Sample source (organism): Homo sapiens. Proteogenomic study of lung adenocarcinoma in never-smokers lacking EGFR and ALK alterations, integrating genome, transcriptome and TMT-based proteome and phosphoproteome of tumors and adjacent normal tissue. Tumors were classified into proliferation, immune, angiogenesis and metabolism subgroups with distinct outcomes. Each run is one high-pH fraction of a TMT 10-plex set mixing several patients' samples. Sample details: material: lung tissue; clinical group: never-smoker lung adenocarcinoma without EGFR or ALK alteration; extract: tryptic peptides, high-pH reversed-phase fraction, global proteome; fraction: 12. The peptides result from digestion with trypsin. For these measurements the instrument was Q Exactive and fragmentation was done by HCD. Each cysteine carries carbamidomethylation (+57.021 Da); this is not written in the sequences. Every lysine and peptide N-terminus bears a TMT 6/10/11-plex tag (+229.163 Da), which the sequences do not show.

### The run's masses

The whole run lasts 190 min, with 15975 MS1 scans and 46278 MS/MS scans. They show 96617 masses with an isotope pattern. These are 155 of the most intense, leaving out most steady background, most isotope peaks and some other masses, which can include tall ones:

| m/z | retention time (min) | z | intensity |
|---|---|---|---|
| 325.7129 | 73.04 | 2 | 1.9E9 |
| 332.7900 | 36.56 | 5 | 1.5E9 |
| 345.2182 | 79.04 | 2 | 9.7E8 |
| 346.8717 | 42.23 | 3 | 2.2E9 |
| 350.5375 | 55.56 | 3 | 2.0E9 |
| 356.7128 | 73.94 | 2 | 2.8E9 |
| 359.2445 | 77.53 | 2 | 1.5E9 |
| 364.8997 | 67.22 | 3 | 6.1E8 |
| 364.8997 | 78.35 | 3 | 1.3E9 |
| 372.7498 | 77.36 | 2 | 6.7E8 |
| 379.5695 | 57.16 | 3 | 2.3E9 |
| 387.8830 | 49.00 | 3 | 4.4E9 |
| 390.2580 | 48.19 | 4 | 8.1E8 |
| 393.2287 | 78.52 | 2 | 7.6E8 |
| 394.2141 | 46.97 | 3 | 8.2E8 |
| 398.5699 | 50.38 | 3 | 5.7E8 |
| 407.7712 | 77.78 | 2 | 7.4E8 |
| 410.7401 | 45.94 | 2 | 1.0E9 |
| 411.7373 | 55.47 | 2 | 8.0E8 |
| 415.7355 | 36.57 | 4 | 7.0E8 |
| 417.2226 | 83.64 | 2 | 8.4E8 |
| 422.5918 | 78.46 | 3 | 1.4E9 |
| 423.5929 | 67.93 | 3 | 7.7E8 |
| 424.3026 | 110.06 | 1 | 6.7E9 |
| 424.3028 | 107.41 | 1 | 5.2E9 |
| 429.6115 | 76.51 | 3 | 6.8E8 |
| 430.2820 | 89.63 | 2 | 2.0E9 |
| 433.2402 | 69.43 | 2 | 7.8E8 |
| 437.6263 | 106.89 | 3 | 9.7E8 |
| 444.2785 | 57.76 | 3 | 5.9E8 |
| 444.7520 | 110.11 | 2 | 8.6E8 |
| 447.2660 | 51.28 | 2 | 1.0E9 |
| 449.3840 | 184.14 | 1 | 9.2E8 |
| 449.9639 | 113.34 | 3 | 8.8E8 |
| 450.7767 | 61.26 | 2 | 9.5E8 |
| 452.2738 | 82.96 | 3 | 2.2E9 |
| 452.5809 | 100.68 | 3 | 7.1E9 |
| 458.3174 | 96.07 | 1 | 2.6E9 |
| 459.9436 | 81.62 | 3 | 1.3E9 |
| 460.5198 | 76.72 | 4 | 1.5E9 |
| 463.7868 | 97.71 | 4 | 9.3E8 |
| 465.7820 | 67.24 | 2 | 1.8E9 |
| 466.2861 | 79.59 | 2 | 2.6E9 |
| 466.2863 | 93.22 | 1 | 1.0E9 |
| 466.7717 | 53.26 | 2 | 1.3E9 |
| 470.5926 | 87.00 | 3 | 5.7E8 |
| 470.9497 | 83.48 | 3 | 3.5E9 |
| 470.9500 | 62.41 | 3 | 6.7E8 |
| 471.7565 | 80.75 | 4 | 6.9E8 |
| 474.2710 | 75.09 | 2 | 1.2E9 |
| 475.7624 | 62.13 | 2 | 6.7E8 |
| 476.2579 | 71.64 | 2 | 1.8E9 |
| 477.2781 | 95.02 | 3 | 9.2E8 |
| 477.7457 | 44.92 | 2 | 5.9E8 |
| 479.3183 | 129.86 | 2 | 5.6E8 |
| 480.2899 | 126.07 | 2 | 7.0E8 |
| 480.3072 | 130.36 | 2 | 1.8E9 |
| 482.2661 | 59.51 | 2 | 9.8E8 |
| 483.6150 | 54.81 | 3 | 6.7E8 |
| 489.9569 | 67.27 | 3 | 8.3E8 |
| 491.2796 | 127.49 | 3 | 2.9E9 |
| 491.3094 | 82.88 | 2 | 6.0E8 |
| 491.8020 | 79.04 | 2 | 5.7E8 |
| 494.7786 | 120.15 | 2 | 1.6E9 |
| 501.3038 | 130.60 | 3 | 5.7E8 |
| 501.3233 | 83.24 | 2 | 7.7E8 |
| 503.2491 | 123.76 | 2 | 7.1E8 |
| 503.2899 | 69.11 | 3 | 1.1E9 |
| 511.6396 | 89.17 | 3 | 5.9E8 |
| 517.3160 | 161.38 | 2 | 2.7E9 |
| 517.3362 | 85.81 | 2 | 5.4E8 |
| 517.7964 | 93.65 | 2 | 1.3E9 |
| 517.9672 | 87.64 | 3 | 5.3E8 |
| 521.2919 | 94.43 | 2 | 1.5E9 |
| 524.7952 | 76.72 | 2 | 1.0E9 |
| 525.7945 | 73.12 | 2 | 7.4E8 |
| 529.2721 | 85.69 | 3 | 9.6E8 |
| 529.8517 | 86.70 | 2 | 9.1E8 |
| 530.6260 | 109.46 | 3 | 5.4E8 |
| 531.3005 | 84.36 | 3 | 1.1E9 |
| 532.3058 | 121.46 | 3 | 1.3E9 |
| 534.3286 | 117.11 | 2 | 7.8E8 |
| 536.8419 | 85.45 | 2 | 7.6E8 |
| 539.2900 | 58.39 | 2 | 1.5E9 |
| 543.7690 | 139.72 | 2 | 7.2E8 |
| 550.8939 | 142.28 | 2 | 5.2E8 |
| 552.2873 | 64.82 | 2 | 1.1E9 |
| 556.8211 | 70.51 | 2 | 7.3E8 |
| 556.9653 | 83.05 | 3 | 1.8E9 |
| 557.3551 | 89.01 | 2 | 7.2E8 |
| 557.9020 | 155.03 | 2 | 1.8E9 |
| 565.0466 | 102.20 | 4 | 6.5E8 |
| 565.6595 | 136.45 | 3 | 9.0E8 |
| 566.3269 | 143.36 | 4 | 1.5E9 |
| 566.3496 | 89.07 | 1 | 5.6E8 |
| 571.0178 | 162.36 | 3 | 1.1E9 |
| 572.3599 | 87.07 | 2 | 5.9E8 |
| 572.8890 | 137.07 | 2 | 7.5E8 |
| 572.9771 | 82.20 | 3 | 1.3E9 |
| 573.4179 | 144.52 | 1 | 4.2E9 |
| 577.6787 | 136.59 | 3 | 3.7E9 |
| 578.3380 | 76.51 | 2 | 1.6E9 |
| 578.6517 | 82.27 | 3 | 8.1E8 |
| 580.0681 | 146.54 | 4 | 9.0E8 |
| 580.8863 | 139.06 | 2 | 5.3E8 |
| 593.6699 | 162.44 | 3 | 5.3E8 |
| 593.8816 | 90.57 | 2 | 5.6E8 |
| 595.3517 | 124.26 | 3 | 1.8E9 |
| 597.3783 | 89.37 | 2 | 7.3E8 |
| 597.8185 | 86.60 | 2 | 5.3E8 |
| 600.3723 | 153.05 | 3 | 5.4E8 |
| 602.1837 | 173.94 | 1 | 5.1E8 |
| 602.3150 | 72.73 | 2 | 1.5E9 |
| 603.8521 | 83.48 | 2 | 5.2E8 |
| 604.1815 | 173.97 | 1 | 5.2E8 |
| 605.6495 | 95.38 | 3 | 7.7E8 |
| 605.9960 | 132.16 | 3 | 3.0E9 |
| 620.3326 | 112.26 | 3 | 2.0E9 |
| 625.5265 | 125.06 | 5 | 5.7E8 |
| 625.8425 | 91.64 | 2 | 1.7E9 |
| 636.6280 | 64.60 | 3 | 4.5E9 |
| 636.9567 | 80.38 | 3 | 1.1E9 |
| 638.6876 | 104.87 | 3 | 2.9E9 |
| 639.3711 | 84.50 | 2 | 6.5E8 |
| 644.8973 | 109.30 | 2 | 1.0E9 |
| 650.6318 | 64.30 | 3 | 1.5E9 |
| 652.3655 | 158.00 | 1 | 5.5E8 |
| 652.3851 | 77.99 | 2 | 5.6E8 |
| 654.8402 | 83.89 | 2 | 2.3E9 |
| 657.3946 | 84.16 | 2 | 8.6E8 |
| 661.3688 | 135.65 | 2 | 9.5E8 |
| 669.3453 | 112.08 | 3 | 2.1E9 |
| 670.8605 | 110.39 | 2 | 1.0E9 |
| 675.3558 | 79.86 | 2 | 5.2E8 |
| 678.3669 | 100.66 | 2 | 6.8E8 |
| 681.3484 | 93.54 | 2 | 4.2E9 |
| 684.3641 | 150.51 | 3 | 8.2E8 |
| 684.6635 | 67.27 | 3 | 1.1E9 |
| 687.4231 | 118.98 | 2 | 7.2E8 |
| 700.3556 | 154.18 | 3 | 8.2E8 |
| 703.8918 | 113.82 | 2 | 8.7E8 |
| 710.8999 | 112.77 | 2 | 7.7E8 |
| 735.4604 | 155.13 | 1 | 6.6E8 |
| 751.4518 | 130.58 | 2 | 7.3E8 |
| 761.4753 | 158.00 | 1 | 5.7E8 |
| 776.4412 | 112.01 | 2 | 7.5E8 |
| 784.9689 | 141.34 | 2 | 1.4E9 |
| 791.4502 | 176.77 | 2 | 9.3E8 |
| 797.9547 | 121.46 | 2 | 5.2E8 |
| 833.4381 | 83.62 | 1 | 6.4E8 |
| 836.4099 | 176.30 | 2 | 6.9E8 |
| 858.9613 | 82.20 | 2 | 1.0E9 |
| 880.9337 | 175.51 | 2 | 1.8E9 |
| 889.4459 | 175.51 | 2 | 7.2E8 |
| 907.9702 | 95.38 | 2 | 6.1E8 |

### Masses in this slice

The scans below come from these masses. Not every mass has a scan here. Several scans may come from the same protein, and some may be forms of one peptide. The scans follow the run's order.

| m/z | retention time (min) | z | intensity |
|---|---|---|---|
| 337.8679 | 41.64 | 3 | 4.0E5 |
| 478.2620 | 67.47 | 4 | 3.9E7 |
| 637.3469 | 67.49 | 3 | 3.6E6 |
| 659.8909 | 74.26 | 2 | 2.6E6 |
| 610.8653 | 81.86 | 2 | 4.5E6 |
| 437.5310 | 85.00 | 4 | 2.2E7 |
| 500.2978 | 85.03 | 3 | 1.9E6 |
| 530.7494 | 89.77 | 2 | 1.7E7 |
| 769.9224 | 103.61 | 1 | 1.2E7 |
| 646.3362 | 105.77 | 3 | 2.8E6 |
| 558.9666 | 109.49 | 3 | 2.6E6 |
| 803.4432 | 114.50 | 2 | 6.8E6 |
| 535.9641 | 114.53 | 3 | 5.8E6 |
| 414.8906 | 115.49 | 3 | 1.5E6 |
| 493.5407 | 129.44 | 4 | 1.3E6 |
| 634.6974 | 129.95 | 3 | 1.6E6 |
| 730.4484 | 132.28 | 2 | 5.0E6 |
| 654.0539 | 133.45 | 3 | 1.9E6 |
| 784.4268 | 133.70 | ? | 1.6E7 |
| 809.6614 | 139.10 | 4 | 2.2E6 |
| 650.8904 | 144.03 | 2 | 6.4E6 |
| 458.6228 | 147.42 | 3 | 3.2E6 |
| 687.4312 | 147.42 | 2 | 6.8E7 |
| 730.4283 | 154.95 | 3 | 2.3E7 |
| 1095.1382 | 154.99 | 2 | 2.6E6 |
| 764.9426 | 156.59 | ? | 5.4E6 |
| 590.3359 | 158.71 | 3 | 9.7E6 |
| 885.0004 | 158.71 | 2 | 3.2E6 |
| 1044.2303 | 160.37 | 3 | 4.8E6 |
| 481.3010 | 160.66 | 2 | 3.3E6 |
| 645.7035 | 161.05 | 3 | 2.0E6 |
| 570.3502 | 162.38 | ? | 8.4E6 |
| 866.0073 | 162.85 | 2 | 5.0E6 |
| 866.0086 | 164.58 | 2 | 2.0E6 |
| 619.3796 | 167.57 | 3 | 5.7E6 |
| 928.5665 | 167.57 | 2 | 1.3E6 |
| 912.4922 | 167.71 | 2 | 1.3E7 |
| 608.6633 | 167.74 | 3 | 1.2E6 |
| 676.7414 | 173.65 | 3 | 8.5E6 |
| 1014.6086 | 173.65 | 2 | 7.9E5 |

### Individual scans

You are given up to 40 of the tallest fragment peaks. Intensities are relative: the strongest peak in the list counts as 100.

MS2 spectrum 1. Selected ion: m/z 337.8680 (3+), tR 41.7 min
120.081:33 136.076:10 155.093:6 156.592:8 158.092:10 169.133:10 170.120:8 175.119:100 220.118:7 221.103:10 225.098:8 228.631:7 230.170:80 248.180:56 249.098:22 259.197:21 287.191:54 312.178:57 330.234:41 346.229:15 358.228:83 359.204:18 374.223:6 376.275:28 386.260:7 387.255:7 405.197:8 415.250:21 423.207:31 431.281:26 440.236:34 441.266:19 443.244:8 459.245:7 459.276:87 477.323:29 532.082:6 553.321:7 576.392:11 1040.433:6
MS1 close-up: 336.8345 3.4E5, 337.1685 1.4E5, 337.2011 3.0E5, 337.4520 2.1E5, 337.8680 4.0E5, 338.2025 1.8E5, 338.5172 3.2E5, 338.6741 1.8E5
Candidate sequences:
1) GATLQHR	99%
From: Autophagy-related protein 2 homolog B (ATG2B, Q96BY7)
Fragment assignments:
175.12,y1
312.18,y2
156.59,y2²⁺
440.24,y3
553.32,y4
287.19,b1
358.23,b2
459.28,b3
158.09,y1-NH3
423.21,y3-NH3
441.27,b3-H2O
259.20,a1
330.23,a2
431.28,a3
230.17,cleaved tag

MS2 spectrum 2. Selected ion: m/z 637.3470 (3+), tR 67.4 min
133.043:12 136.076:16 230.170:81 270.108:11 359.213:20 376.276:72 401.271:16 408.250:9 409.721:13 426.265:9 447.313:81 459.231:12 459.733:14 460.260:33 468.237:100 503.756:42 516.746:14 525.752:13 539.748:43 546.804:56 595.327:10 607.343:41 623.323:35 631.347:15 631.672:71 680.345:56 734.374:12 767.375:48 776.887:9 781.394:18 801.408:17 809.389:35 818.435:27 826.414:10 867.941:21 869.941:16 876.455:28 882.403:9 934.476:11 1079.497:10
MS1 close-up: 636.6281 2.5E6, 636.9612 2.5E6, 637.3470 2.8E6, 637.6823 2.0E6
Candidate sequences:
1) GRPYDYNGPREK	90%
From: Protein disulfide-isomerase A4 (PDIA4, P13667)
Fragment assignments:
376.28,y1
408.25,y5²⁺
546.80,y7²⁺
734.37,y10²⁺
818.44,b5
409.72,b5²⁺
426.27,b2-NH3
801.41,b5-NH3
631.35,p-H2O³⁺
631.67,p-NH3³⁺
136.08,imm. Y
230.17,cleaved tag

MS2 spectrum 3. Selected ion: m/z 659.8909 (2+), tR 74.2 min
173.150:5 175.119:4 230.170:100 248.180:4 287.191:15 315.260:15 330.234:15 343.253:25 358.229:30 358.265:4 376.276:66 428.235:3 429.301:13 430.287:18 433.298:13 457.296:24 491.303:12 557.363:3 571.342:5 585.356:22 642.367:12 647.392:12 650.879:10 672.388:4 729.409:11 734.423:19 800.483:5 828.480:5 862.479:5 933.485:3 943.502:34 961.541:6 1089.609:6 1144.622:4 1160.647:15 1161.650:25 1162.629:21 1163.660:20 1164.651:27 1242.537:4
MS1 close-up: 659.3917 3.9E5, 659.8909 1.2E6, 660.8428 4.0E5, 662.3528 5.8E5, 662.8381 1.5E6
Candidate sequences:
1) GAVQSGVDK	99%
From: Perilipin-3 (PLIN3, O60664)
Fragment assignments:
376.28,y1
491.30,y2
647.39,y4
734.42,y5
862.48,y6
287.19,b1
358.23,b2
457.30,b3
585.36,b4
672.39,b5
729.41,b6
828.48,b7
943.50,b8
358.27,y1-H2O
330.23,a2
429.30,a3
557.36,a4
800.48,a7
650.88,p-H2O²⁺
230.17,cleaved tag

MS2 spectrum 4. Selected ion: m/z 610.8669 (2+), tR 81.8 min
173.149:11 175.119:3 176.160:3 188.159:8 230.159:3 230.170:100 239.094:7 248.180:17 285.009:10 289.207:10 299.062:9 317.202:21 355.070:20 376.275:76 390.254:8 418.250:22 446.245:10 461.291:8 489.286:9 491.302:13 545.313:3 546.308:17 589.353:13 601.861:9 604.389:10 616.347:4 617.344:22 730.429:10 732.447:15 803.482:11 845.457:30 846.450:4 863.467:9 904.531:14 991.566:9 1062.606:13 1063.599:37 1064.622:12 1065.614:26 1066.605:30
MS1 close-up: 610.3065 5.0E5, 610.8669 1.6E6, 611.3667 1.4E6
Candidate sequences:
1) STAGALDK	99%
From: Volume-regulated anion channel subunit LRRC8C (LRRC8C, Q8TDW0)
Fragment assignments:
376.28,y1
491.30,y2
604.39,y3
732.45,y5
803.48,y6
904.53,y7
317.20,b1
418.25,b2
489.29,b3
546.31,b4
617.34,b5
730.43,b6
845.46,b7
289.21,a1
390.25,a2
461.29,a3
589.35,a5
601.86,p-H2O²⁺
230.17,cleaved tag

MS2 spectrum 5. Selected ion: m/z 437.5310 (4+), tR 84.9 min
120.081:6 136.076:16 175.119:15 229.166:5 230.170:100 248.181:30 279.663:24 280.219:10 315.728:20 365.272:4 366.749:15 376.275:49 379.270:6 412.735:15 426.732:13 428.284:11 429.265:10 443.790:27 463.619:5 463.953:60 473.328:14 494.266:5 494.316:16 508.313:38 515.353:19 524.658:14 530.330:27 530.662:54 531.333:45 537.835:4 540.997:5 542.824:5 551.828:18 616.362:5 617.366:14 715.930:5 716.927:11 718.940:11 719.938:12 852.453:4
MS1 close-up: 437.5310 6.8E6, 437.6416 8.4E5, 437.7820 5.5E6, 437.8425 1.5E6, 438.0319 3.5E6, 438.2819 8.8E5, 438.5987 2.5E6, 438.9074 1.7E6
Candidate sequences:
1) KGIEESLRK	99%
From: Hydroxyacyl-coenzyme A dehydrogenase, mitochondrial (HADH, Q16836)
Fragment assignments:
376.28,y1
366.75,y4²⁺
379.27,b3²⁺
443.79,b4²⁺
508.31,b5²⁺
551.83,b6²⁺
515.35,y2-NH3
542.82,b6-H2O²⁺
230.17,cleaved tag

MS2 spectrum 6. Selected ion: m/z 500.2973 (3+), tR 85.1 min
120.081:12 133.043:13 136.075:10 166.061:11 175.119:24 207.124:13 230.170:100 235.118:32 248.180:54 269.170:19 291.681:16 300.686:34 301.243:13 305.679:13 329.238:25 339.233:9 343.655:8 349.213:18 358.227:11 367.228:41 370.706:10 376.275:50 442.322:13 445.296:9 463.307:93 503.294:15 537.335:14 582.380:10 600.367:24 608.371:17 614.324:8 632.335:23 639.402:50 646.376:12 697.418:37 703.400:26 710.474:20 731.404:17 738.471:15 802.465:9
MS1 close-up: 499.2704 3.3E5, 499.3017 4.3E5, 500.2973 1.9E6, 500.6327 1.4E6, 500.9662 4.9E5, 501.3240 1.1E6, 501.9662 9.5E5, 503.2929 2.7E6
Candidate sequences:
1) VIGM[Oxidation]GVPHSK	99%
From: Mitochondrial outer membrane protein SLC25A46 (SLC25A46, Q96AG3)
Fragment assignments:
376.28,y1
463.31,y2
600.37,y3
300.69,y3²⁺
697.42,y4
349.21,y4²⁺
329.24,b1
442.32,b2
646.38,b4
703.40,b5
802.47,b6
445.30,y2-H2O
291.68,y3-H2O²⁺
582.38,b4-CH4SO
639.40,b5-CH4SO
738.47,b6-CH4SO
301.24,a1
230.17,cleaved tag
Likely interfering peptide: HIGACVENTLR, 3+, precursor 500.27. Ions: y1 175.12, y4 503.29, b3 537.34, b4 608.37, y5 632.34, y6 731.40

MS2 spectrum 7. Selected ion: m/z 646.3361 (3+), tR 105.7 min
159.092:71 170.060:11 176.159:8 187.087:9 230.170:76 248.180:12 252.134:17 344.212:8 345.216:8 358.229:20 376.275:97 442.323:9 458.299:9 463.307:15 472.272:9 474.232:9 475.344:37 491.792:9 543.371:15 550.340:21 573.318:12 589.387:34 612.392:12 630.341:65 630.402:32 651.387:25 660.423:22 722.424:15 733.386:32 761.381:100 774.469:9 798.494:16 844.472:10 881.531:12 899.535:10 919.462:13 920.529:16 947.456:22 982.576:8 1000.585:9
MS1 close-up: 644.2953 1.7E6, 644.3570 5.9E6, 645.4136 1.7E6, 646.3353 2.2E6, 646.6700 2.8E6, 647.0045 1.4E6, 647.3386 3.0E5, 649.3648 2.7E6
Candidate sequences:
1) QNTGMWESNANVK	99%
From: Integrin alpha-M (ITGAM, P11215)
Fragment assignments:
376.28,y1
475.34,y2
589.39,y3
660.42,y4
774.47,y5
358.23,b1
472.27,b2
573.32,b3
630.34,b4
761.38,b5
947.46,b6
844.47,y6-NH3
733.39,a5
919.46,a6
159.09,imm. W
230.17,cleaved tag

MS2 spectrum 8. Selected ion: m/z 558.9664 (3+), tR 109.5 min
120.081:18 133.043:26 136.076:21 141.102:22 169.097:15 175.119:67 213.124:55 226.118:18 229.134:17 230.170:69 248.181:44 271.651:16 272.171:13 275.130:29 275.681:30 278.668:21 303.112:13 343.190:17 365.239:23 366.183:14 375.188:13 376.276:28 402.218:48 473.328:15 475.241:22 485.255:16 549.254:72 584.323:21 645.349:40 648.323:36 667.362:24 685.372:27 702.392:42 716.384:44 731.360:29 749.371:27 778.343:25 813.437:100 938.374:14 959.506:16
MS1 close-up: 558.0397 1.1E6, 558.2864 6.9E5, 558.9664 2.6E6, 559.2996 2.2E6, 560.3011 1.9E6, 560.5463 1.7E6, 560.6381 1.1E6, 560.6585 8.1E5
Candidate sequences:
1) GDM[Oxidation]VTLPAGIYHR	99%
From: Acireductone dioxygenase (ADI1, Q9BV57)
Fragment assignments:
175.12,y1
475.24,y3
645.35,y5
716.38,y6
813.44,y7
402.22,b2
549.25,b3
648.32,b4
749.37,b5
959.51,b7
485.26,b3-CH4SO
584.32,b4-CH4SO
685.37,b5-CH4SO
731.36,b5-H2O
141.10,internal PA-CO
169.10,internal PA
226.12,internal PAG
136.08,imm. Y
230.17,cleaved tag

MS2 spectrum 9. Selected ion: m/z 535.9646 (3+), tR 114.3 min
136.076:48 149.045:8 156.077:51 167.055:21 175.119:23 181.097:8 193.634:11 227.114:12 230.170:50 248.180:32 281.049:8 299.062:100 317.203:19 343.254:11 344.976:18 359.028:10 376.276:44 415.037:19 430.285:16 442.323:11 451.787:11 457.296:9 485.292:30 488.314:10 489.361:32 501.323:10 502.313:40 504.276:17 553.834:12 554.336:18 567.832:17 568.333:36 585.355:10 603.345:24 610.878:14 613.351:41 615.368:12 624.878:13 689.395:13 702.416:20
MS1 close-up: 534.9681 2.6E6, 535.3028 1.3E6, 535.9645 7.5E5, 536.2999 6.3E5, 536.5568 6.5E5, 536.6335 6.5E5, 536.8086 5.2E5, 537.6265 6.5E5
Candidate sequences:
1) SPAQYQVVLSER	99%
From: Nicotinate phosphoribosyltransferase (NAPRT, Q6XQN6)
Fragment assignments:
175.12,y1
504.28,y4
603.35,y5
702.42,y6
317.20,b1
485.29,b3
613.35,b4
457.30,a3
585.36,a4
136.08,imm. Y
230.17,cleaved tag

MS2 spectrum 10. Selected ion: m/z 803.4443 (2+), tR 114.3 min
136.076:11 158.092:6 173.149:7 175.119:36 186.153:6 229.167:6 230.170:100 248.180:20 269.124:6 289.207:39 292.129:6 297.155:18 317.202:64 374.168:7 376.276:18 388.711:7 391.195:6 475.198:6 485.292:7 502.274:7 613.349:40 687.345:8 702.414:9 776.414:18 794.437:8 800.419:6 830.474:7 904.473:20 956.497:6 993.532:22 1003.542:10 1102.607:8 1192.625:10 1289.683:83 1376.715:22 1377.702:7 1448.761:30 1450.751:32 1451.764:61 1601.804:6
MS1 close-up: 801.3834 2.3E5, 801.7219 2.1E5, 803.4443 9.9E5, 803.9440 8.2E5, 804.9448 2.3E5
Same neutral mass as scan 9, at another charge and at about the same time. The peaks in common include scan 9's b1, b3, b4, y1 and y6.
Candidate sequences:
1) SPAQYQVVLSER	99%
From: Nicotinate phosphoribosyltransferase (NAPRT, Q6XQN6)
Fragment assignments:
175.12,y1
391.20,y3
702.41,y6
830.47,y7
993.53,y8
1192.63,y10
1289.68,y11
317.20,b1
485.29,b3
613.35,b4
776.41,b5
904.47,b6
1003.54,b7
1102.61,b8
158.09,y1-NH3
374.17,y3-NH3
289.21,a1
794.44,p-H2O²⁺
292.13,internal QY
297.16,internal PAQ
687.35,internal PAQYQV
136.08,imm. Y
230.17,cleaved tag

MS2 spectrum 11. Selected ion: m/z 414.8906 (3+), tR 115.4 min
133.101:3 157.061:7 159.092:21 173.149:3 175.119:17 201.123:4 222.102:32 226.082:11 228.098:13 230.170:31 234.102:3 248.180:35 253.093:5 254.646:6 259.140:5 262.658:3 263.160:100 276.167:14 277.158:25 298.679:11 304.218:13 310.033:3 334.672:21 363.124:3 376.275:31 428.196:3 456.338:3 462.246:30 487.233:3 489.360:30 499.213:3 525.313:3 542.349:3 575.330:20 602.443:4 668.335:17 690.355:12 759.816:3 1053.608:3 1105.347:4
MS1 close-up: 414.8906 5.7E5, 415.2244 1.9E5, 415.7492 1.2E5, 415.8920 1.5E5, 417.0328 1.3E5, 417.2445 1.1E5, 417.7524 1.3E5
Candidate sequences:
1) WHDIWTR	99%
From: Nuclear envelope integral membrane protein 1 (NEMP1, O14524)
Fragment assignments:
175.12,y1
276.17,y2
462.25,y3
575.33,y4
690.36,y5
277.16,b2²⁺
668.34,b3
334.67,b3²⁺
259.14,y2-NH3
525.31,a2
159.09,imm. W
230.17,cleaved tag

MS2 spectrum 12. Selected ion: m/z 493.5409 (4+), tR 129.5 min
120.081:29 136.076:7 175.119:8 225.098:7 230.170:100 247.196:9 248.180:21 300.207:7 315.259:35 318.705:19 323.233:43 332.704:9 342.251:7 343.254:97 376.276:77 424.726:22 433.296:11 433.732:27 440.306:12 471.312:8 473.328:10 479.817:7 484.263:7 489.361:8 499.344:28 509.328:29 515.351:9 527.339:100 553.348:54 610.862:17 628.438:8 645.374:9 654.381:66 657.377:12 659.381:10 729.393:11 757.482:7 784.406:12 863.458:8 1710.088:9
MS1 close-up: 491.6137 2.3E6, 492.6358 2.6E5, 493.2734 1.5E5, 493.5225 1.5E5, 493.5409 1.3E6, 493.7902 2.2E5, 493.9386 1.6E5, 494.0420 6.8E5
Candidate sequences:
1) LPSHSDFLAELRK	99%
From: Integrin alpha-M (ITGAM, P11215)
Fragment assignments:
376.28,y1
323.23,y3²⁺
479.82,y6²⁺
553.35,y7²⁺
610.86,y8²⁺
654.38,y9²⁺
343.25,b1
440.31,b2
527.34,b3
332.70,b4²⁺
433.73,b6²⁺
515.35,y2-NH3
628.44,y3-NH3
757.48,y4-NH3
645.37,y9-H2O²⁺
509.33,b3-H2O
424.73,b6-H2O²⁺
315.26,a1
499.34,a3
225.10,internal SH
120.08,imm. F
230.17,cleaved tag

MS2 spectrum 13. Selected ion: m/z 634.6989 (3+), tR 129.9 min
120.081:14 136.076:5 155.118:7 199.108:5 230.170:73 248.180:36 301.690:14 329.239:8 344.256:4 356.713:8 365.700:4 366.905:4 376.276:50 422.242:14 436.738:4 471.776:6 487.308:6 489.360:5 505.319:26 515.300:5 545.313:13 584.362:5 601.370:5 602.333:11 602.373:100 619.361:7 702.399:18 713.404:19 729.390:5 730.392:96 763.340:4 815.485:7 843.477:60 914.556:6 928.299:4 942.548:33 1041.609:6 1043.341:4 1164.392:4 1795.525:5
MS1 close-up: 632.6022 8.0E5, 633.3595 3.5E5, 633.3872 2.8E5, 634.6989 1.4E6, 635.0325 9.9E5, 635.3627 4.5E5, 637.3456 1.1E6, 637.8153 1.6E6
Candidate sequences:
1) VSQ[Deamidated]GQLVVMQPEK	98%
From: Protein disulfide-isomerase A4 (PDIA4, P13667)
Fragment assignments:
376.28,y1
505.32,y2
602.37,y3
301.69,y3²⁺
329.24,b1
545.31,b3
602.33,b4
730.39,b5
843.48,b6
942.55,b7
1041.61,b8
487.31,y2-H2O
584.36,y3-H2O
713.40,y4-NH3
356.71,y4-H2O²⁺
471.78,y6-H2O²⁺
702.40,a5
815.49,a6
914.56,a7
230.17,cleaved tag

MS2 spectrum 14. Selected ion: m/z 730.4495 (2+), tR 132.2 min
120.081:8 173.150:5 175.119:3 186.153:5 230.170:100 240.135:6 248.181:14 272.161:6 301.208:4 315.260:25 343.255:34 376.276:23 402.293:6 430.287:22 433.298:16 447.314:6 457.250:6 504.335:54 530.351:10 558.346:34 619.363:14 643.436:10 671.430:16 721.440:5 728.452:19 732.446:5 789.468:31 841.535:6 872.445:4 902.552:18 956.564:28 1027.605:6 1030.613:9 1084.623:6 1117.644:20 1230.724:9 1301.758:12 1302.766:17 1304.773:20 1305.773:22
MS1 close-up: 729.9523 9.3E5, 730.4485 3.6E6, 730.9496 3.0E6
Candidate sequences:
1) LSQLGLDAGK	99%
From: TGF-beta-activated kinase 1 and MAP3K7-binding protein 1 (TAB1, Q15750)
Fragment assignments:
376.28,y1
433.30,y2
504.34,y3
619.36,y4
732.45,y5
789.47,y6
902.55,y7
1030.61,y8
1117.64,y9
343.26,b1
430.29,b2
558.35,b3
671.43,b4
728.45,b5
841.54,b6
956.56,b7
1027.61,b8
1084.62,b9
315.26,a1
402.29,a2
530.35,a3
643.44,a4
721.44,p-H2O²⁺
230.17,cleaved tag

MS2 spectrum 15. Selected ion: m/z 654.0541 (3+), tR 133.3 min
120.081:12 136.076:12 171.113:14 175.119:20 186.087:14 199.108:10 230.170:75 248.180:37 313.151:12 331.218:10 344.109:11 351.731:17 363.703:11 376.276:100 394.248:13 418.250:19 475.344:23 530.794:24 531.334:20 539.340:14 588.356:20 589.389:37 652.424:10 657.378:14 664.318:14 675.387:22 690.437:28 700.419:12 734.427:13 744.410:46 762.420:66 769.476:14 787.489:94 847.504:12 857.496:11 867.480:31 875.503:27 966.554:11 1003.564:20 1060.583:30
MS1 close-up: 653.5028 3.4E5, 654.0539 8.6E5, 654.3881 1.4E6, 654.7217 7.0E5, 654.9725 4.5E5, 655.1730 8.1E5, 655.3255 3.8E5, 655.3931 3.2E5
Candidate sequences:
1) TSLGSSIQGLPTNVK	99%
From: Perilipin-3 (PLIN3, O60664)
Fragment assignments:
376.28,y1
475.34,y2
589.39,y3
690.44,y4
787.49,y5
394.25,y5²⁺
331.22,b1
418.25,b2
531.33,b3
588.36,b4
675.39,b5
762.42,b6
875.50,b7
1003.56,b8
1060.58,b9
769.48,y5-H2O
657.38,b5-H2O
744.41,b6-H2O
857.50,b7-H2O
734.43,a6
847.50,a7
171.11,internal LG
186.09,internal QG
199.11,internal PT
313.15,internal PTN
230.17,cleaved tag

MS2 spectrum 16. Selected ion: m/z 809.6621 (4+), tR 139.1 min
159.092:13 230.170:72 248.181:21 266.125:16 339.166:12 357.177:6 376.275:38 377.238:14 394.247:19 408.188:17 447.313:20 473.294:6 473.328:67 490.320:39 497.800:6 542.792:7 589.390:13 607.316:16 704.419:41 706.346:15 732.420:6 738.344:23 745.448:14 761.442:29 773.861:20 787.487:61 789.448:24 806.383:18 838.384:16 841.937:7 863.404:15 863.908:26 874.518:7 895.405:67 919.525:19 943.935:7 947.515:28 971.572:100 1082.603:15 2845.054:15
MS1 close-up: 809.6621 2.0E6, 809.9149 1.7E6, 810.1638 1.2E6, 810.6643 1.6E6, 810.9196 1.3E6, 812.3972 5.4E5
Candidate sequences:
1) FIVDGWHEM[Oxidation]DAENPLHQPSPSLNK	99%
From: Hydroxyacyl-coenzyme A dehydrogenase, mitochondrial (HADH, Q16836)
Fragment assignments:
376.28,y1
787.49,y5
394.25,y5²⁺
874.52,y6
971.57,y7
377.24,b1
490.32,b2
589.39,b3
704.42,b4
761.44,b5
947.52,b6
542.79,b7²⁺
607.32,b8²⁺
738.34,b10²⁺
773.86,b11²⁺
838.38,b12²⁺
895.41,b13²⁺
943.94,b14²⁺
473.29,y2-NH3
1082.60,y8-NH3
919.53,a6
266.13,internal HQ
159.09,imm. W
230.17,cleaved tag

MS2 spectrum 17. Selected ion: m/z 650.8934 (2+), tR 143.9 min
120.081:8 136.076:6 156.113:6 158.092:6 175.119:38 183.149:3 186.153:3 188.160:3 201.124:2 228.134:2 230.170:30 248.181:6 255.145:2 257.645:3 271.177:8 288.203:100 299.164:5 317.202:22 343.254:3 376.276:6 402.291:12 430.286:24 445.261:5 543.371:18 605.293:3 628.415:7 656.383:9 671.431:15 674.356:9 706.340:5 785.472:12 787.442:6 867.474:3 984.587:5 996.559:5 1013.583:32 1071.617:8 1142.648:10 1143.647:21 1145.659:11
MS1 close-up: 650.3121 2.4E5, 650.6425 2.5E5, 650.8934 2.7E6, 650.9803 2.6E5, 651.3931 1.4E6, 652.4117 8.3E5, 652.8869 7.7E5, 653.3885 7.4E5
Candidate sequences:
1) SILQNLDLR	99%
From: Dedicator of cytokinesis protein 5 (DOCK5, Q9H7D0)
Fragment assignments:
175.12,y1
288.20,y2
984.59,y8
317.20,b1
430.29,b2
543.37,b3
671.43,b4
785.47,b5
1013.58,b7
158.09,y1-NH3
271.18,y2-NH3
996.56,b7-NH3
402.29,a2
228.13,internal NL
230.17,cleaved tag

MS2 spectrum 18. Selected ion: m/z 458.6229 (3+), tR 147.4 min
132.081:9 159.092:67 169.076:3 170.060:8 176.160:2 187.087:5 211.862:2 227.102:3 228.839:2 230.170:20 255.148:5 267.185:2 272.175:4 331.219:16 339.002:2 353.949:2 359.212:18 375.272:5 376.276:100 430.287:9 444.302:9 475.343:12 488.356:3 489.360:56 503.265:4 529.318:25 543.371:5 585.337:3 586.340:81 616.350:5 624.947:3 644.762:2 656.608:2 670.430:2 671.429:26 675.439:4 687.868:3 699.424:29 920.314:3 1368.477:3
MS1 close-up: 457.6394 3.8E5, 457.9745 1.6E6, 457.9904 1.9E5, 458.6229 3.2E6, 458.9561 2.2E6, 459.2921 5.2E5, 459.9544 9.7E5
Candidate sequences:
1) EVAGLWIK	99%
From: Ganglioside GM2 activator (GM2A, P17900)
Fragment assignments:
376.28,y1
489.36,y2
675.44,y3
359.21,b1
529.32,b3
586.34,b4
699.42,b5
331.22,a1
430.29,a2
671.43,a5
159.09,imm. W
230.17,cleaved tag

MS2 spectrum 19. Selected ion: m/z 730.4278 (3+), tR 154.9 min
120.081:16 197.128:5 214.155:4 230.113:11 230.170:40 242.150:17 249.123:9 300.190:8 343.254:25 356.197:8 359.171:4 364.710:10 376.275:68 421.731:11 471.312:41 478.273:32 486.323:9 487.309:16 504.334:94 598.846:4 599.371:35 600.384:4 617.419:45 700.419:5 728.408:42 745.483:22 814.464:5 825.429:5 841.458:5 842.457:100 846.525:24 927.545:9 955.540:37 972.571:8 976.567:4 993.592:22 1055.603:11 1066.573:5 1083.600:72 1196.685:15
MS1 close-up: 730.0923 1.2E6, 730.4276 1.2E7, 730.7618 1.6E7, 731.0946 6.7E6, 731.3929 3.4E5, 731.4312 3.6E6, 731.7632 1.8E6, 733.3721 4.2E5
Candidate sequences:
1) LQQENLQIFTQLQK	99%
From: Serine/threonine-protein kinase Nek9 (NEK9, Q8TD19)
Fragment assignments:
376.28,y1
504.33,y2
617.42,y3
745.48,y4
846.53,y5
993.59,y6
343.25,b1
471.31,b2
599.37,b3
728.41,b4
842.46,b5
955.54,b6
1083.60,b7
1196.69,b8
486.32,y2-H2O
487.31,y2-NH3
976.57,y6-NH3
825.43,b5-NH3
1066.57,b7-NH3
700.42,a4
814.46,a5
927.55,a6
1055.60,a7
214.16,internal LQ-CO
230.11,internal TQ
242.15,internal LQ
249.12,internal FT
120.08,imm. F
230.17,cleaved tag

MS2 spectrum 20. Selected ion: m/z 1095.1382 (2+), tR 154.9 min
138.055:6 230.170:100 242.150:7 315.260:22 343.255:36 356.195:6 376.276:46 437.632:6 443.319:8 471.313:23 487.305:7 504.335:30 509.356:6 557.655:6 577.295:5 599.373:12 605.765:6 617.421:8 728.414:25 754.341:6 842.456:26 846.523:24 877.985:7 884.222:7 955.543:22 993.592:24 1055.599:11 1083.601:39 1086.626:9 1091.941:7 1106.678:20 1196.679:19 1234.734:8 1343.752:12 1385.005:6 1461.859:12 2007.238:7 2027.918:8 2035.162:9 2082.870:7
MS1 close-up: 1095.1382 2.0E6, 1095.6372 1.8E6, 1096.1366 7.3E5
The same neutral mass as scan 19, at another charge and at about the same time. Recurring here: scan 19's b6, b7, b8, y1, y2, y3, y5 and y6.
Candidate sequences:
1) LQQENLQIFTQLQK	99%
From: Serine/threonine-protein kinase Nek9 (NEK9, Q8TD19)
Fragment assignments:
376.28,y1
504.34,y2
617.42,y3
846.52,y5
993.59,y6
1106.68,y7
1234.73,y8
1461.86,y10
343.26,b1
471.31,b2
599.37,b3
728.41,b4
842.46,b5
955.54,b6
1083.60,b7
1196.68,b8
1343.75,b9
487.31,y2-NH3
315.26,a1
443.32,a2
1055.60,a7
1086.63,p-NH3²⁺
242.15,internal LQ
356.20,internal NLQ
230.17,cleaved tag

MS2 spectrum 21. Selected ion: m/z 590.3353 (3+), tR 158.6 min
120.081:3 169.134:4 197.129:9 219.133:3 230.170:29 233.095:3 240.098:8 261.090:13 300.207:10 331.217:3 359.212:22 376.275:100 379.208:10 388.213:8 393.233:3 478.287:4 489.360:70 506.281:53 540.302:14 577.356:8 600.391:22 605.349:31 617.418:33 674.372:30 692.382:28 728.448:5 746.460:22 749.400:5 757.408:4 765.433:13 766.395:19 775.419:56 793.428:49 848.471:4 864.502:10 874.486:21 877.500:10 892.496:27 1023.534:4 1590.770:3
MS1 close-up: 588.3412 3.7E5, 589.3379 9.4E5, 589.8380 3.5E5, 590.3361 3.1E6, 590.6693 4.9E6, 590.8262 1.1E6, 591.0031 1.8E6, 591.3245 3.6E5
Candidate sequences:
1) EFVSTVMEQLK	99%
From: Integrin alpha-M (ITGAM, P11215)
Fragment assignments:
376.28,y1
489.36,y2
617.42,y3
746.46,y4
877.50,y5
359.21,b1
506.28,b2
605.35,b3
692.38,b4
793.43,b5
892.50,b6
1023.53,b7
600.39,y3-NH3
728.45,y4-H2O
674.37,b4-H2O
775.42,b5-H2O
874.49,b6-H2O
331.22,a1
478.29,a2
577.36,a3
765.43,a5
864.50,a6
233.10,internal ME-CO
261.09,internal ME
120.08,imm. F
230.17,cleaved tag

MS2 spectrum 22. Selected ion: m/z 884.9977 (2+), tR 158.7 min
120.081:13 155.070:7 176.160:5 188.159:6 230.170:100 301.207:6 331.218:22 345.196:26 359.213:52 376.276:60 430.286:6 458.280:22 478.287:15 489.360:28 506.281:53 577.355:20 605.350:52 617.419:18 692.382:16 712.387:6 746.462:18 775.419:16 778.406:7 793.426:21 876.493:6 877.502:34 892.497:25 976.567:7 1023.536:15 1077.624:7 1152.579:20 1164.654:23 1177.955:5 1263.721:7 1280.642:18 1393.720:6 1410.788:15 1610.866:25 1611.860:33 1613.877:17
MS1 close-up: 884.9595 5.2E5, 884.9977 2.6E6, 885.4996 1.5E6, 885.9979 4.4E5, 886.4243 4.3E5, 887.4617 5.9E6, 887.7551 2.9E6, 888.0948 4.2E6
Same neutral mass as scan 21, at another charge and at about the same time. Recurring here: scan 21's b5, b6, b7, y1, y2, y3, y4 and y5.
Candidate sequences:
1) EFVSTVMEQLK	99%
From: Integrin alpha-M (ITGAM, P11215)
Fragment assignments:
376.28,y1
489.36,y2
617.42,y3
746.46,y4
877.50,y5
976.57,y6
1077.62,y7
1164.65,y8
1263.72,y9
1410.79,y10
359.21,b1
506.28,b2
605.35,b3
692.38,b4
793.43,b5
892.50,b6
1023.54,b7
1152.58,b8
1280.64,b9
1393.72,b10
775.42,b5-H2O
331.22,a1
478.29,a2
577.36,a3
876.49,p-NH3²⁺
120.08,imm. F
230.17,cleaved tag

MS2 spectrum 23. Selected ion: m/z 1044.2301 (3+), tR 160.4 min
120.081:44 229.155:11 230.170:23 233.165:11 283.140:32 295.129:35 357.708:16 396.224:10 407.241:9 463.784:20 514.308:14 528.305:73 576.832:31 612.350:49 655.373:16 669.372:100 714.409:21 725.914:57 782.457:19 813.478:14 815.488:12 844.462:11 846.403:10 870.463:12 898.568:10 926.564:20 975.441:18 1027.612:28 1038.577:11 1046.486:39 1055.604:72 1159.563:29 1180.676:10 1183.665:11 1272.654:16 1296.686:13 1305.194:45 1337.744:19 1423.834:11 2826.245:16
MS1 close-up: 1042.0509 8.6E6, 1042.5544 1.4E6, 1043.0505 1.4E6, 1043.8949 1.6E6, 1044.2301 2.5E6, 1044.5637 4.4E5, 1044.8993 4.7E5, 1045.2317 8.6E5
Candidate sequences:
1) RAAGEVLEPANLLAEEKDEDLLFE as its M+1 isotope	99%
From: V-type proton ATPase subunit D (ATP6V1D, Q9Y5K8)
Fragment assignments:
295.13,y2
229.16,b2²⁺
714.41,b5
357.71,b5²⁺
813.48,b6
407.24,b6²⁺
926.56,b7
463.78,b7²⁺
1055.60,b8
528.31,b8²⁺
576.83,b9²⁺
612.35,b10²⁺
1337.74,b11
669.37,b11²⁺
725.91,b12²⁺
782.46,b13²⁺
1305.19,b20²⁺
1038.58,b8-NH3
1296.69,b20-NH3²⁺
898.57,a7
1027.61,a8
283.14,internal PAN
396.22,internal PANL
120.08,imm. F
230.17,cleaved tag

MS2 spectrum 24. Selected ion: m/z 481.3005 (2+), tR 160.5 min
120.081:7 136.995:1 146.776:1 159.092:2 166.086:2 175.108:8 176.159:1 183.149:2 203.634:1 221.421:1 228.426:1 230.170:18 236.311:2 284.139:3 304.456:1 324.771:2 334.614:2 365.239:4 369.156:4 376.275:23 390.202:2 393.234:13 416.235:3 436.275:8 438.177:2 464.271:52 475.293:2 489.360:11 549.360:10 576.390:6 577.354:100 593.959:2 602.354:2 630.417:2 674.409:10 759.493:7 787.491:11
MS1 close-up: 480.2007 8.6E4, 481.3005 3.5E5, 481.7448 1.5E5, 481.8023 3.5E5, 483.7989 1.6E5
Candidate sequences:
1) YALPLVG	90%
From: Protein disulfide-isomerase A4 (PDIA4, P13667)
Fragment assignments:
175.11,y2
393.23,b1
464.27,b2
577.35,b3
674.41,b4
787.49,b5
365.24,a1
436.28,a2
549.36,a3
759.49,a5
230.17,cleaved tag

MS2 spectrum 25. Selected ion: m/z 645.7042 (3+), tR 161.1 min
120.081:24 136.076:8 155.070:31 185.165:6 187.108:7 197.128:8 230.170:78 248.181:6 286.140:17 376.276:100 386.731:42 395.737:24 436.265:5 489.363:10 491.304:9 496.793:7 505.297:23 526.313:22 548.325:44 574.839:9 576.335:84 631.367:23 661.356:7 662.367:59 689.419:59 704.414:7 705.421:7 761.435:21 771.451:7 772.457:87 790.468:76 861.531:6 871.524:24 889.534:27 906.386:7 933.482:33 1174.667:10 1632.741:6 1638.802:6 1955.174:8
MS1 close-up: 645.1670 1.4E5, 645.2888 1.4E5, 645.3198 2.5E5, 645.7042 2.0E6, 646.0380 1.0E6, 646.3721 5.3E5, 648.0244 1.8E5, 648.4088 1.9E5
Candidate sequences:
1) FGAALTVLGDVNGDK	99%
From: Integrin alpha-M (ITGAM, P11215) (or a close relative)
Fragment assignments:
376.28,y1
491.30,y2
548.33,y3
662.37,y4
761.44,y5
933.48,y7
505.30,b3
576.34,b4
689.42,b5
790.47,b6
889.53,b7
1174.67,b10
772.46,b6-H2O
871.52,b7-H2O
286.14,internal LGD
120.08,imm. F
230.17,cleaved tag

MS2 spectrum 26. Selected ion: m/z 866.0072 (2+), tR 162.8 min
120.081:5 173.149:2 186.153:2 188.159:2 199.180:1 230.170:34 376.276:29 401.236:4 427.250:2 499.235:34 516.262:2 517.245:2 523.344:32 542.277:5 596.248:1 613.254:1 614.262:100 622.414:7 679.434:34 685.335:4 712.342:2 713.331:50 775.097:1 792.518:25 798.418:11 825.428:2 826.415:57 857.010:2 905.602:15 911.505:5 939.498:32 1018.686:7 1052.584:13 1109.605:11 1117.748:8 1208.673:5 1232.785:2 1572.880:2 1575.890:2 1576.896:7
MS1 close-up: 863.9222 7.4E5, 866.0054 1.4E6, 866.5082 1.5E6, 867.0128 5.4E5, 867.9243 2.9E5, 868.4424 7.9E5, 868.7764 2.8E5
Candidate sequences:
1) D[Dehydrated]GDDVIIIGVFK	45%
2) DGD[Dehydrated]DVIIIGVFK	45%
From: Protein disulfide-isomerase A4 (PDIA4, P13667)
Fragment assignments for the leading candidate:
376.28,y1
523.34,y2
622.41,y3
679.43,y4
792.52,y5
905.60,y6
1018.69,y7
1117.75,y8
1232.79,y9
499.24,b3
614.26,b4
713.33,b5
826.42,b6
939.50,b7
1052.58,b8
1109.61,b9
1208.67,b10
596.25,b4-H2O
685.34,a5
798.42,a6
911.51,a7
857.01,p-H2O²⁺
120.08,imm. F
230.17,cleaved tag

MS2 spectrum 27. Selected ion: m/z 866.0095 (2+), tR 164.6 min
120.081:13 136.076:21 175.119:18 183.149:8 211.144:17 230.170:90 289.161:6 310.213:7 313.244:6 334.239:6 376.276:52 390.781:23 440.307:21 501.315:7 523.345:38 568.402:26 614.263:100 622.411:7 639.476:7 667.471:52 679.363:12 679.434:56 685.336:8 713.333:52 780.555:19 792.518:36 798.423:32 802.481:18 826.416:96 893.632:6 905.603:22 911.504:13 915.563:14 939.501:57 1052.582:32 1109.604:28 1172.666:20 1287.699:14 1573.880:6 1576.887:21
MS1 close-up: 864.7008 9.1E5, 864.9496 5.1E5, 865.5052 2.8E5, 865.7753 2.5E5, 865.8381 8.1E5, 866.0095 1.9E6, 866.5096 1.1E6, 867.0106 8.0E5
Candidate sequences:
1) DGDD[Dehydrated]VIIIGVFK	30%
2) DGD[Dehydrated]DVIIIGVFK	30%
3) D[Dehydrated]GDDVIIIGVFK	30%
From: Protein disulfide-isomerase A4 (PDIA4, P13667)
Fragment assignments for the leading candidate:
376.28,y1
523.35,y2
622.41,y3
679.43,y4
792.52,y5
905.60,y6
614.26,b4
713.33,b5
826.42,b6
939.50,b7
1052.58,b8
1109.60,b9
685.34,a5
798.42,a6
911.50,a7
120.08,imm. F
230.17,cleaved tag

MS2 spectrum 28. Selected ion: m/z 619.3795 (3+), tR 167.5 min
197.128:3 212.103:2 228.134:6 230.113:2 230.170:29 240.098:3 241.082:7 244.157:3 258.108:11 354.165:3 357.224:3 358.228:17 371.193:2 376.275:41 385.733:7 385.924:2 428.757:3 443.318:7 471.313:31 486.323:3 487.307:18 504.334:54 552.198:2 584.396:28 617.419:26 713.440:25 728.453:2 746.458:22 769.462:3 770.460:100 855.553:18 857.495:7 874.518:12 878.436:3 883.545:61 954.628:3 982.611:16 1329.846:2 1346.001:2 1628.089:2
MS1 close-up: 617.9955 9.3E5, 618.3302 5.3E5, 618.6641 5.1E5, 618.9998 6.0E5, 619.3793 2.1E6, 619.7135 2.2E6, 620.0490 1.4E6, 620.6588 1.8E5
Candidate sequences:
1) QLLEGLVQELQK	99%
From: Signal transducer and activator of transcription 5B (STAT5B, P51692) (or a close relative)
Fragment assignments:
376.28,y1
504.33,y2
617.42,y3
746.46,y4
874.52,y5
358.23,b1
471.31,b2
584.40,b3
713.44,b4
770.46,b5
883.55,b6
982.61,b7
486.32,y2-H2O
487.31,y2-NH3
244.16,y2-NH3²⁺
728.45,y4-H2O
857.50,y5-NH3
428.76,y5-H2O²⁺
443.32,a2
855.55,a6
228.13,internal VQ
230.11,internal QE-CO
240.10,internal QE-H2O
258.11,internal QE
371.19,internal QEL
230.17,cleaved tag

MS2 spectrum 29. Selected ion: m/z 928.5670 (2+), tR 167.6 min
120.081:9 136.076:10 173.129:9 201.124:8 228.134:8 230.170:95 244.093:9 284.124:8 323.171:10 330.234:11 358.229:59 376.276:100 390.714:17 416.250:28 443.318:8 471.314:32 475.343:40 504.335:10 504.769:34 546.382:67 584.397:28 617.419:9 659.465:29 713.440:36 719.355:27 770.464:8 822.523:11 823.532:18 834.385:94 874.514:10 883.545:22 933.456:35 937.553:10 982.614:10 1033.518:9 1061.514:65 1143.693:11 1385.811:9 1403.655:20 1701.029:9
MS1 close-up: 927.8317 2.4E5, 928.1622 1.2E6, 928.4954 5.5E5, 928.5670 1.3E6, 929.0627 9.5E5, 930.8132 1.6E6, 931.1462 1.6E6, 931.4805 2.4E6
The same neutral mass as scan 28, in a different charge state and at about the same time. The peaks in common include scan 28's b4, b5, b6, b7, y1, y2, y3 and y5.
Candidate sequences:
1) QLLEGLVQELQK	99%
From: Signal transducer and activator of transcription 5B (STAT5B, P51692) (or a close relative)
Fragment assignments:
376.28,y1
504.34,y2
617.42,y3
874.51,y5
1143.69,y8
1385.81,y10
358.23,b1
471.31,b2
584.40,b3
713.44,b4
770.46,b5
883.55,b6
982.61,b7
330.23,a1
443.32,a2
230.17,cleaved tag

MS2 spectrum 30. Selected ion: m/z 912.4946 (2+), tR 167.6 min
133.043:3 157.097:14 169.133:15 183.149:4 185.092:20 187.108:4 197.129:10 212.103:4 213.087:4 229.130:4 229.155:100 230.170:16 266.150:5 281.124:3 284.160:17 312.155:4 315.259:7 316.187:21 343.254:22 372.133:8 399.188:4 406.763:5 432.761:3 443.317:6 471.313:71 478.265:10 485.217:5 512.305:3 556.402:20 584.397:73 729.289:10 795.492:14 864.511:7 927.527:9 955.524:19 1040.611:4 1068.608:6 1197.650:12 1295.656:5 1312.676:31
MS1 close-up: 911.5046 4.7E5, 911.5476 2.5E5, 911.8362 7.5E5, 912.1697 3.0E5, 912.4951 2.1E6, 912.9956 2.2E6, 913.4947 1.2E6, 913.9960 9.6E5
Candidate sequences:
1) LQLPNCIEDPVSPI	99%
From: Integrin alpha-M (ITGAM, P11215)
Fragment assignments:
229.16,y2
316.19,y3
512.31,y5
343.25,b1
471.31,b2
584.40,b3
795.49,b5
955.52,b6
1068.61,b7
1197.65,b8
1312.68,b9
1295.66,b9-NH3
315.26,a1
443.32,a2
556.40,a3
927.53,a6
1040.61,a7
157.10,internal SP-CO
169.13,internal PV-CO
185.09,internal SP
187.11,internal VS
197.13,internal PV
212.10,internal PN
213.09,internal DP
266.15,internal PVS-H2O
284.16,internal PVS
312.16,internal DPV
372.13,internal PNC
399.19,internal DPVS
485.22,internal LPNC
729.29,internal PNCIED
133.04,imm. C(cam)
230.17,cleaved tag

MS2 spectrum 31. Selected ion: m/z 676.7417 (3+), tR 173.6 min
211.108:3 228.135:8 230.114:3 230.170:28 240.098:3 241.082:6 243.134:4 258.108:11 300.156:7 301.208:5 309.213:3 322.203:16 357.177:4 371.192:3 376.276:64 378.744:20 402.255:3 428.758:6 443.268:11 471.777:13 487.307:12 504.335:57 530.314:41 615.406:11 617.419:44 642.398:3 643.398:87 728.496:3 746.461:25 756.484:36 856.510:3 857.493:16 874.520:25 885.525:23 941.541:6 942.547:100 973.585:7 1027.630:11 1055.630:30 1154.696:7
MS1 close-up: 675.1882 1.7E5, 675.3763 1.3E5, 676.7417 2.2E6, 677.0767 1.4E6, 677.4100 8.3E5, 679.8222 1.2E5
Compared with scan 29, this peptide measures about 172.08 Da heavier. Recurring here: that scan's y1, y2, y3 and y5. Shifted by that mass: scan 29's b1 to 530.31 (b3 here), b2 to 643.40 (b4 here), b3 to 756.48 (b5 here), b4 to 885.53 (b6 here), b5 to 942.55 (b7 here).
Candidate sequences:
1) ATQLLEGLVQELQK	99%
From: Signal transducer and activator of transcription 5B (STAT5B, P51692) (or a close relative)
Fragment assignments:
376.28,y1
504.34,y2
617.42,y3
309.21,y3²⁺
746.46,y4
874.52,y5
973.59,y6
301.21,b1
402.26,b2
530.31,b3
643.40,b4
756.48,b5
885.53,b6
942.55,b7
1055.63,b8
1154.70,b9
487.31,y2-NH3
856.51,y5-H2O
857.49,y5-NH3
428.76,y5-H2O²⁺
615.41,a4
1027.63,a8
228.14,internal VQ
230.11,internal TQ
240.10,internal QE-H2O
243.13,internal LE
258.11,internal QE
300.16,internal LEG
357.18,internal VQE
371.19,internal QEL
230.17,cleaved tag

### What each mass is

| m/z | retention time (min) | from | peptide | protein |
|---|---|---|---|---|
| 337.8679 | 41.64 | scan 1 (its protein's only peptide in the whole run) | GATLQHR | ATG2B (rests on one peptide) |
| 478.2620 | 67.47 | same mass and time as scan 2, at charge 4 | GRPYDYNGPREK | PDIA4 |
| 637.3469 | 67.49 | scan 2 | GRPYDYNGPREK | PDIA4 |
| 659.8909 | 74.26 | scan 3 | GAVQSGVDK | PLIN3 |
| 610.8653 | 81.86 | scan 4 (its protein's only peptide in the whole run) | STAGALDK | LRRC8C (rests on one peptide) |
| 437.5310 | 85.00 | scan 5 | KGIEESLRK | HADH |
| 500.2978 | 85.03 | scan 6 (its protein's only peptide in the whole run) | VIGM[Oxidation]GVPHSK | SLC25A46 (rests on one peptide) |
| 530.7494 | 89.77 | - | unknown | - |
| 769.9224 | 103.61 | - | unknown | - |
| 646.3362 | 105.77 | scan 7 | QNTGMWESNANVK | ITGAM |
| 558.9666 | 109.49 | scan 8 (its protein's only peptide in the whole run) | GDM[Oxidation]VTLPAGIYHR | ADI1 (rests on one peptide) |
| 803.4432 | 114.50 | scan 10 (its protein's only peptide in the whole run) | SPAQYQVVLSER | NAPRT (rests on one peptide) |
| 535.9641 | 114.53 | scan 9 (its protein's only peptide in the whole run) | SPAQYQVVLSER | NAPRT (rests on one peptide) |
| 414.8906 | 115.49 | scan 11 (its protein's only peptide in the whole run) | WHDIWTR | NEMP1 (rests on one peptide) |
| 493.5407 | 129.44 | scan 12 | LPSHSDFLAELRK | ITGAM |
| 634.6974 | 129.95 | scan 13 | VSQ[Deamidated]GQLVVMQPEK | PDIA4 |
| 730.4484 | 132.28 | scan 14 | LSQLGLDAGK | TAB1 |
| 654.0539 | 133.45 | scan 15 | TSLGSSIQGLPTNVK | PLIN3 |
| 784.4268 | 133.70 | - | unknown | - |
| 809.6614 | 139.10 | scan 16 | FIVDGWHEM[Oxidation]DAENPLHQPSPSLNK | HADH |
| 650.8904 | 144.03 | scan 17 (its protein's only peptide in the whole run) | SILQNLDLR | DOCK5 (rests on one peptide) |
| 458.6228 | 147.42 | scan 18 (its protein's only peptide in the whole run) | EVAGLWIK | GM2A (rests on one peptide) |
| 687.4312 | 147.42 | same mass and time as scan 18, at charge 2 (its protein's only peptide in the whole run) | EVAGLWIK | GM2A (rests on one peptide) |
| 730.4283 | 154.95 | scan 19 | LQQENLQIFTQLQK | NEK9 |
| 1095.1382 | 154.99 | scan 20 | LQQENLQIFTQLQK | NEK9 |
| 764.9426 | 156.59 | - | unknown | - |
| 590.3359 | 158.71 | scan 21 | EFVSTVMEQLK | ITGAM |
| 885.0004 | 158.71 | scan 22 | EFVSTVMEQLK | ITGAM |
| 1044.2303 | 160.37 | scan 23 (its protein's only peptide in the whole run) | RAAGEVLEPANLLAEEKDEDLLFE as its M+1 isotope | ATP6V1D (rests on one peptide) |
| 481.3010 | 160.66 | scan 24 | YALPLVG | PDIA4 |
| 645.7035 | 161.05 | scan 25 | FGAALTVLGDVNGDK | ITGAM (or a close relative) |
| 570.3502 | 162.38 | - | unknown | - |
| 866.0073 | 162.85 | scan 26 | D[Dehydrated]GDDVIIIGVFK (site uncertain) | PDIA4 |
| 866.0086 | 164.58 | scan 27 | DGDD[Dehydrated]VIIIGVFK (site uncertain) | PDIA4 |
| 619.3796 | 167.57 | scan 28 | QLLEGLVQELQK | STAT5B (or a close relative) |
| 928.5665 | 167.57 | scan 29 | QLLEGLVQELQK | STAT5B (or a close relative) |
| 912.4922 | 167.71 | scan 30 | LQLPNCIEDPVSPI | ITGAM |
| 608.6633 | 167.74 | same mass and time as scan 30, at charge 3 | LQLPNCIEDPVSPI | ITGAM |
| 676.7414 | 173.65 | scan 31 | ATQLLEGLVQELQK | STAT5B (or a close relative) |
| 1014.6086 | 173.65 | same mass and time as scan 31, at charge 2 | ATQLLEGLVQELQK | STAT5B (or a close relative) |

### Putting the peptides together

- Scans 2, 13, 24, 26 and 27: 4 peptides of Protein disulfide-isomerase A4 (PDIA4, P13667). These scans cover residues 261-272, 302-313, 350-362 and 392-398 of its 645 residues.
- Scans 3 and 15: 2 peptides of Perilipin-3 (PLIN3, O60664). These scans cover residues 156-164 and 342-356 of its 434 residues.
- Scans 5 and 16: 2 peptides of Hydroxyacyl-coenzyme A dehydrogenase, mitochondrial (HADH, Q16836). These scans cover residues 68-76 and 272-295 of its 314 residues.
- Scans 7, 12, 21, 22, 25 and 30: 5 peptides of Integrin alpha-M (ITGAM, P11215). These scans cover residues 171-181, 437-449, 520-534, 716-729 and 1004-1016 of its 1152 residues. 1 of the peptides could also come from a close relative.
- Scans 28, 29 and 31: 2 peptides of Signal transducer and activator of transcription 5B (STAT5B, P51692). These scans cover residues 57-70 of its 787 residues. Each could also come from a close relative.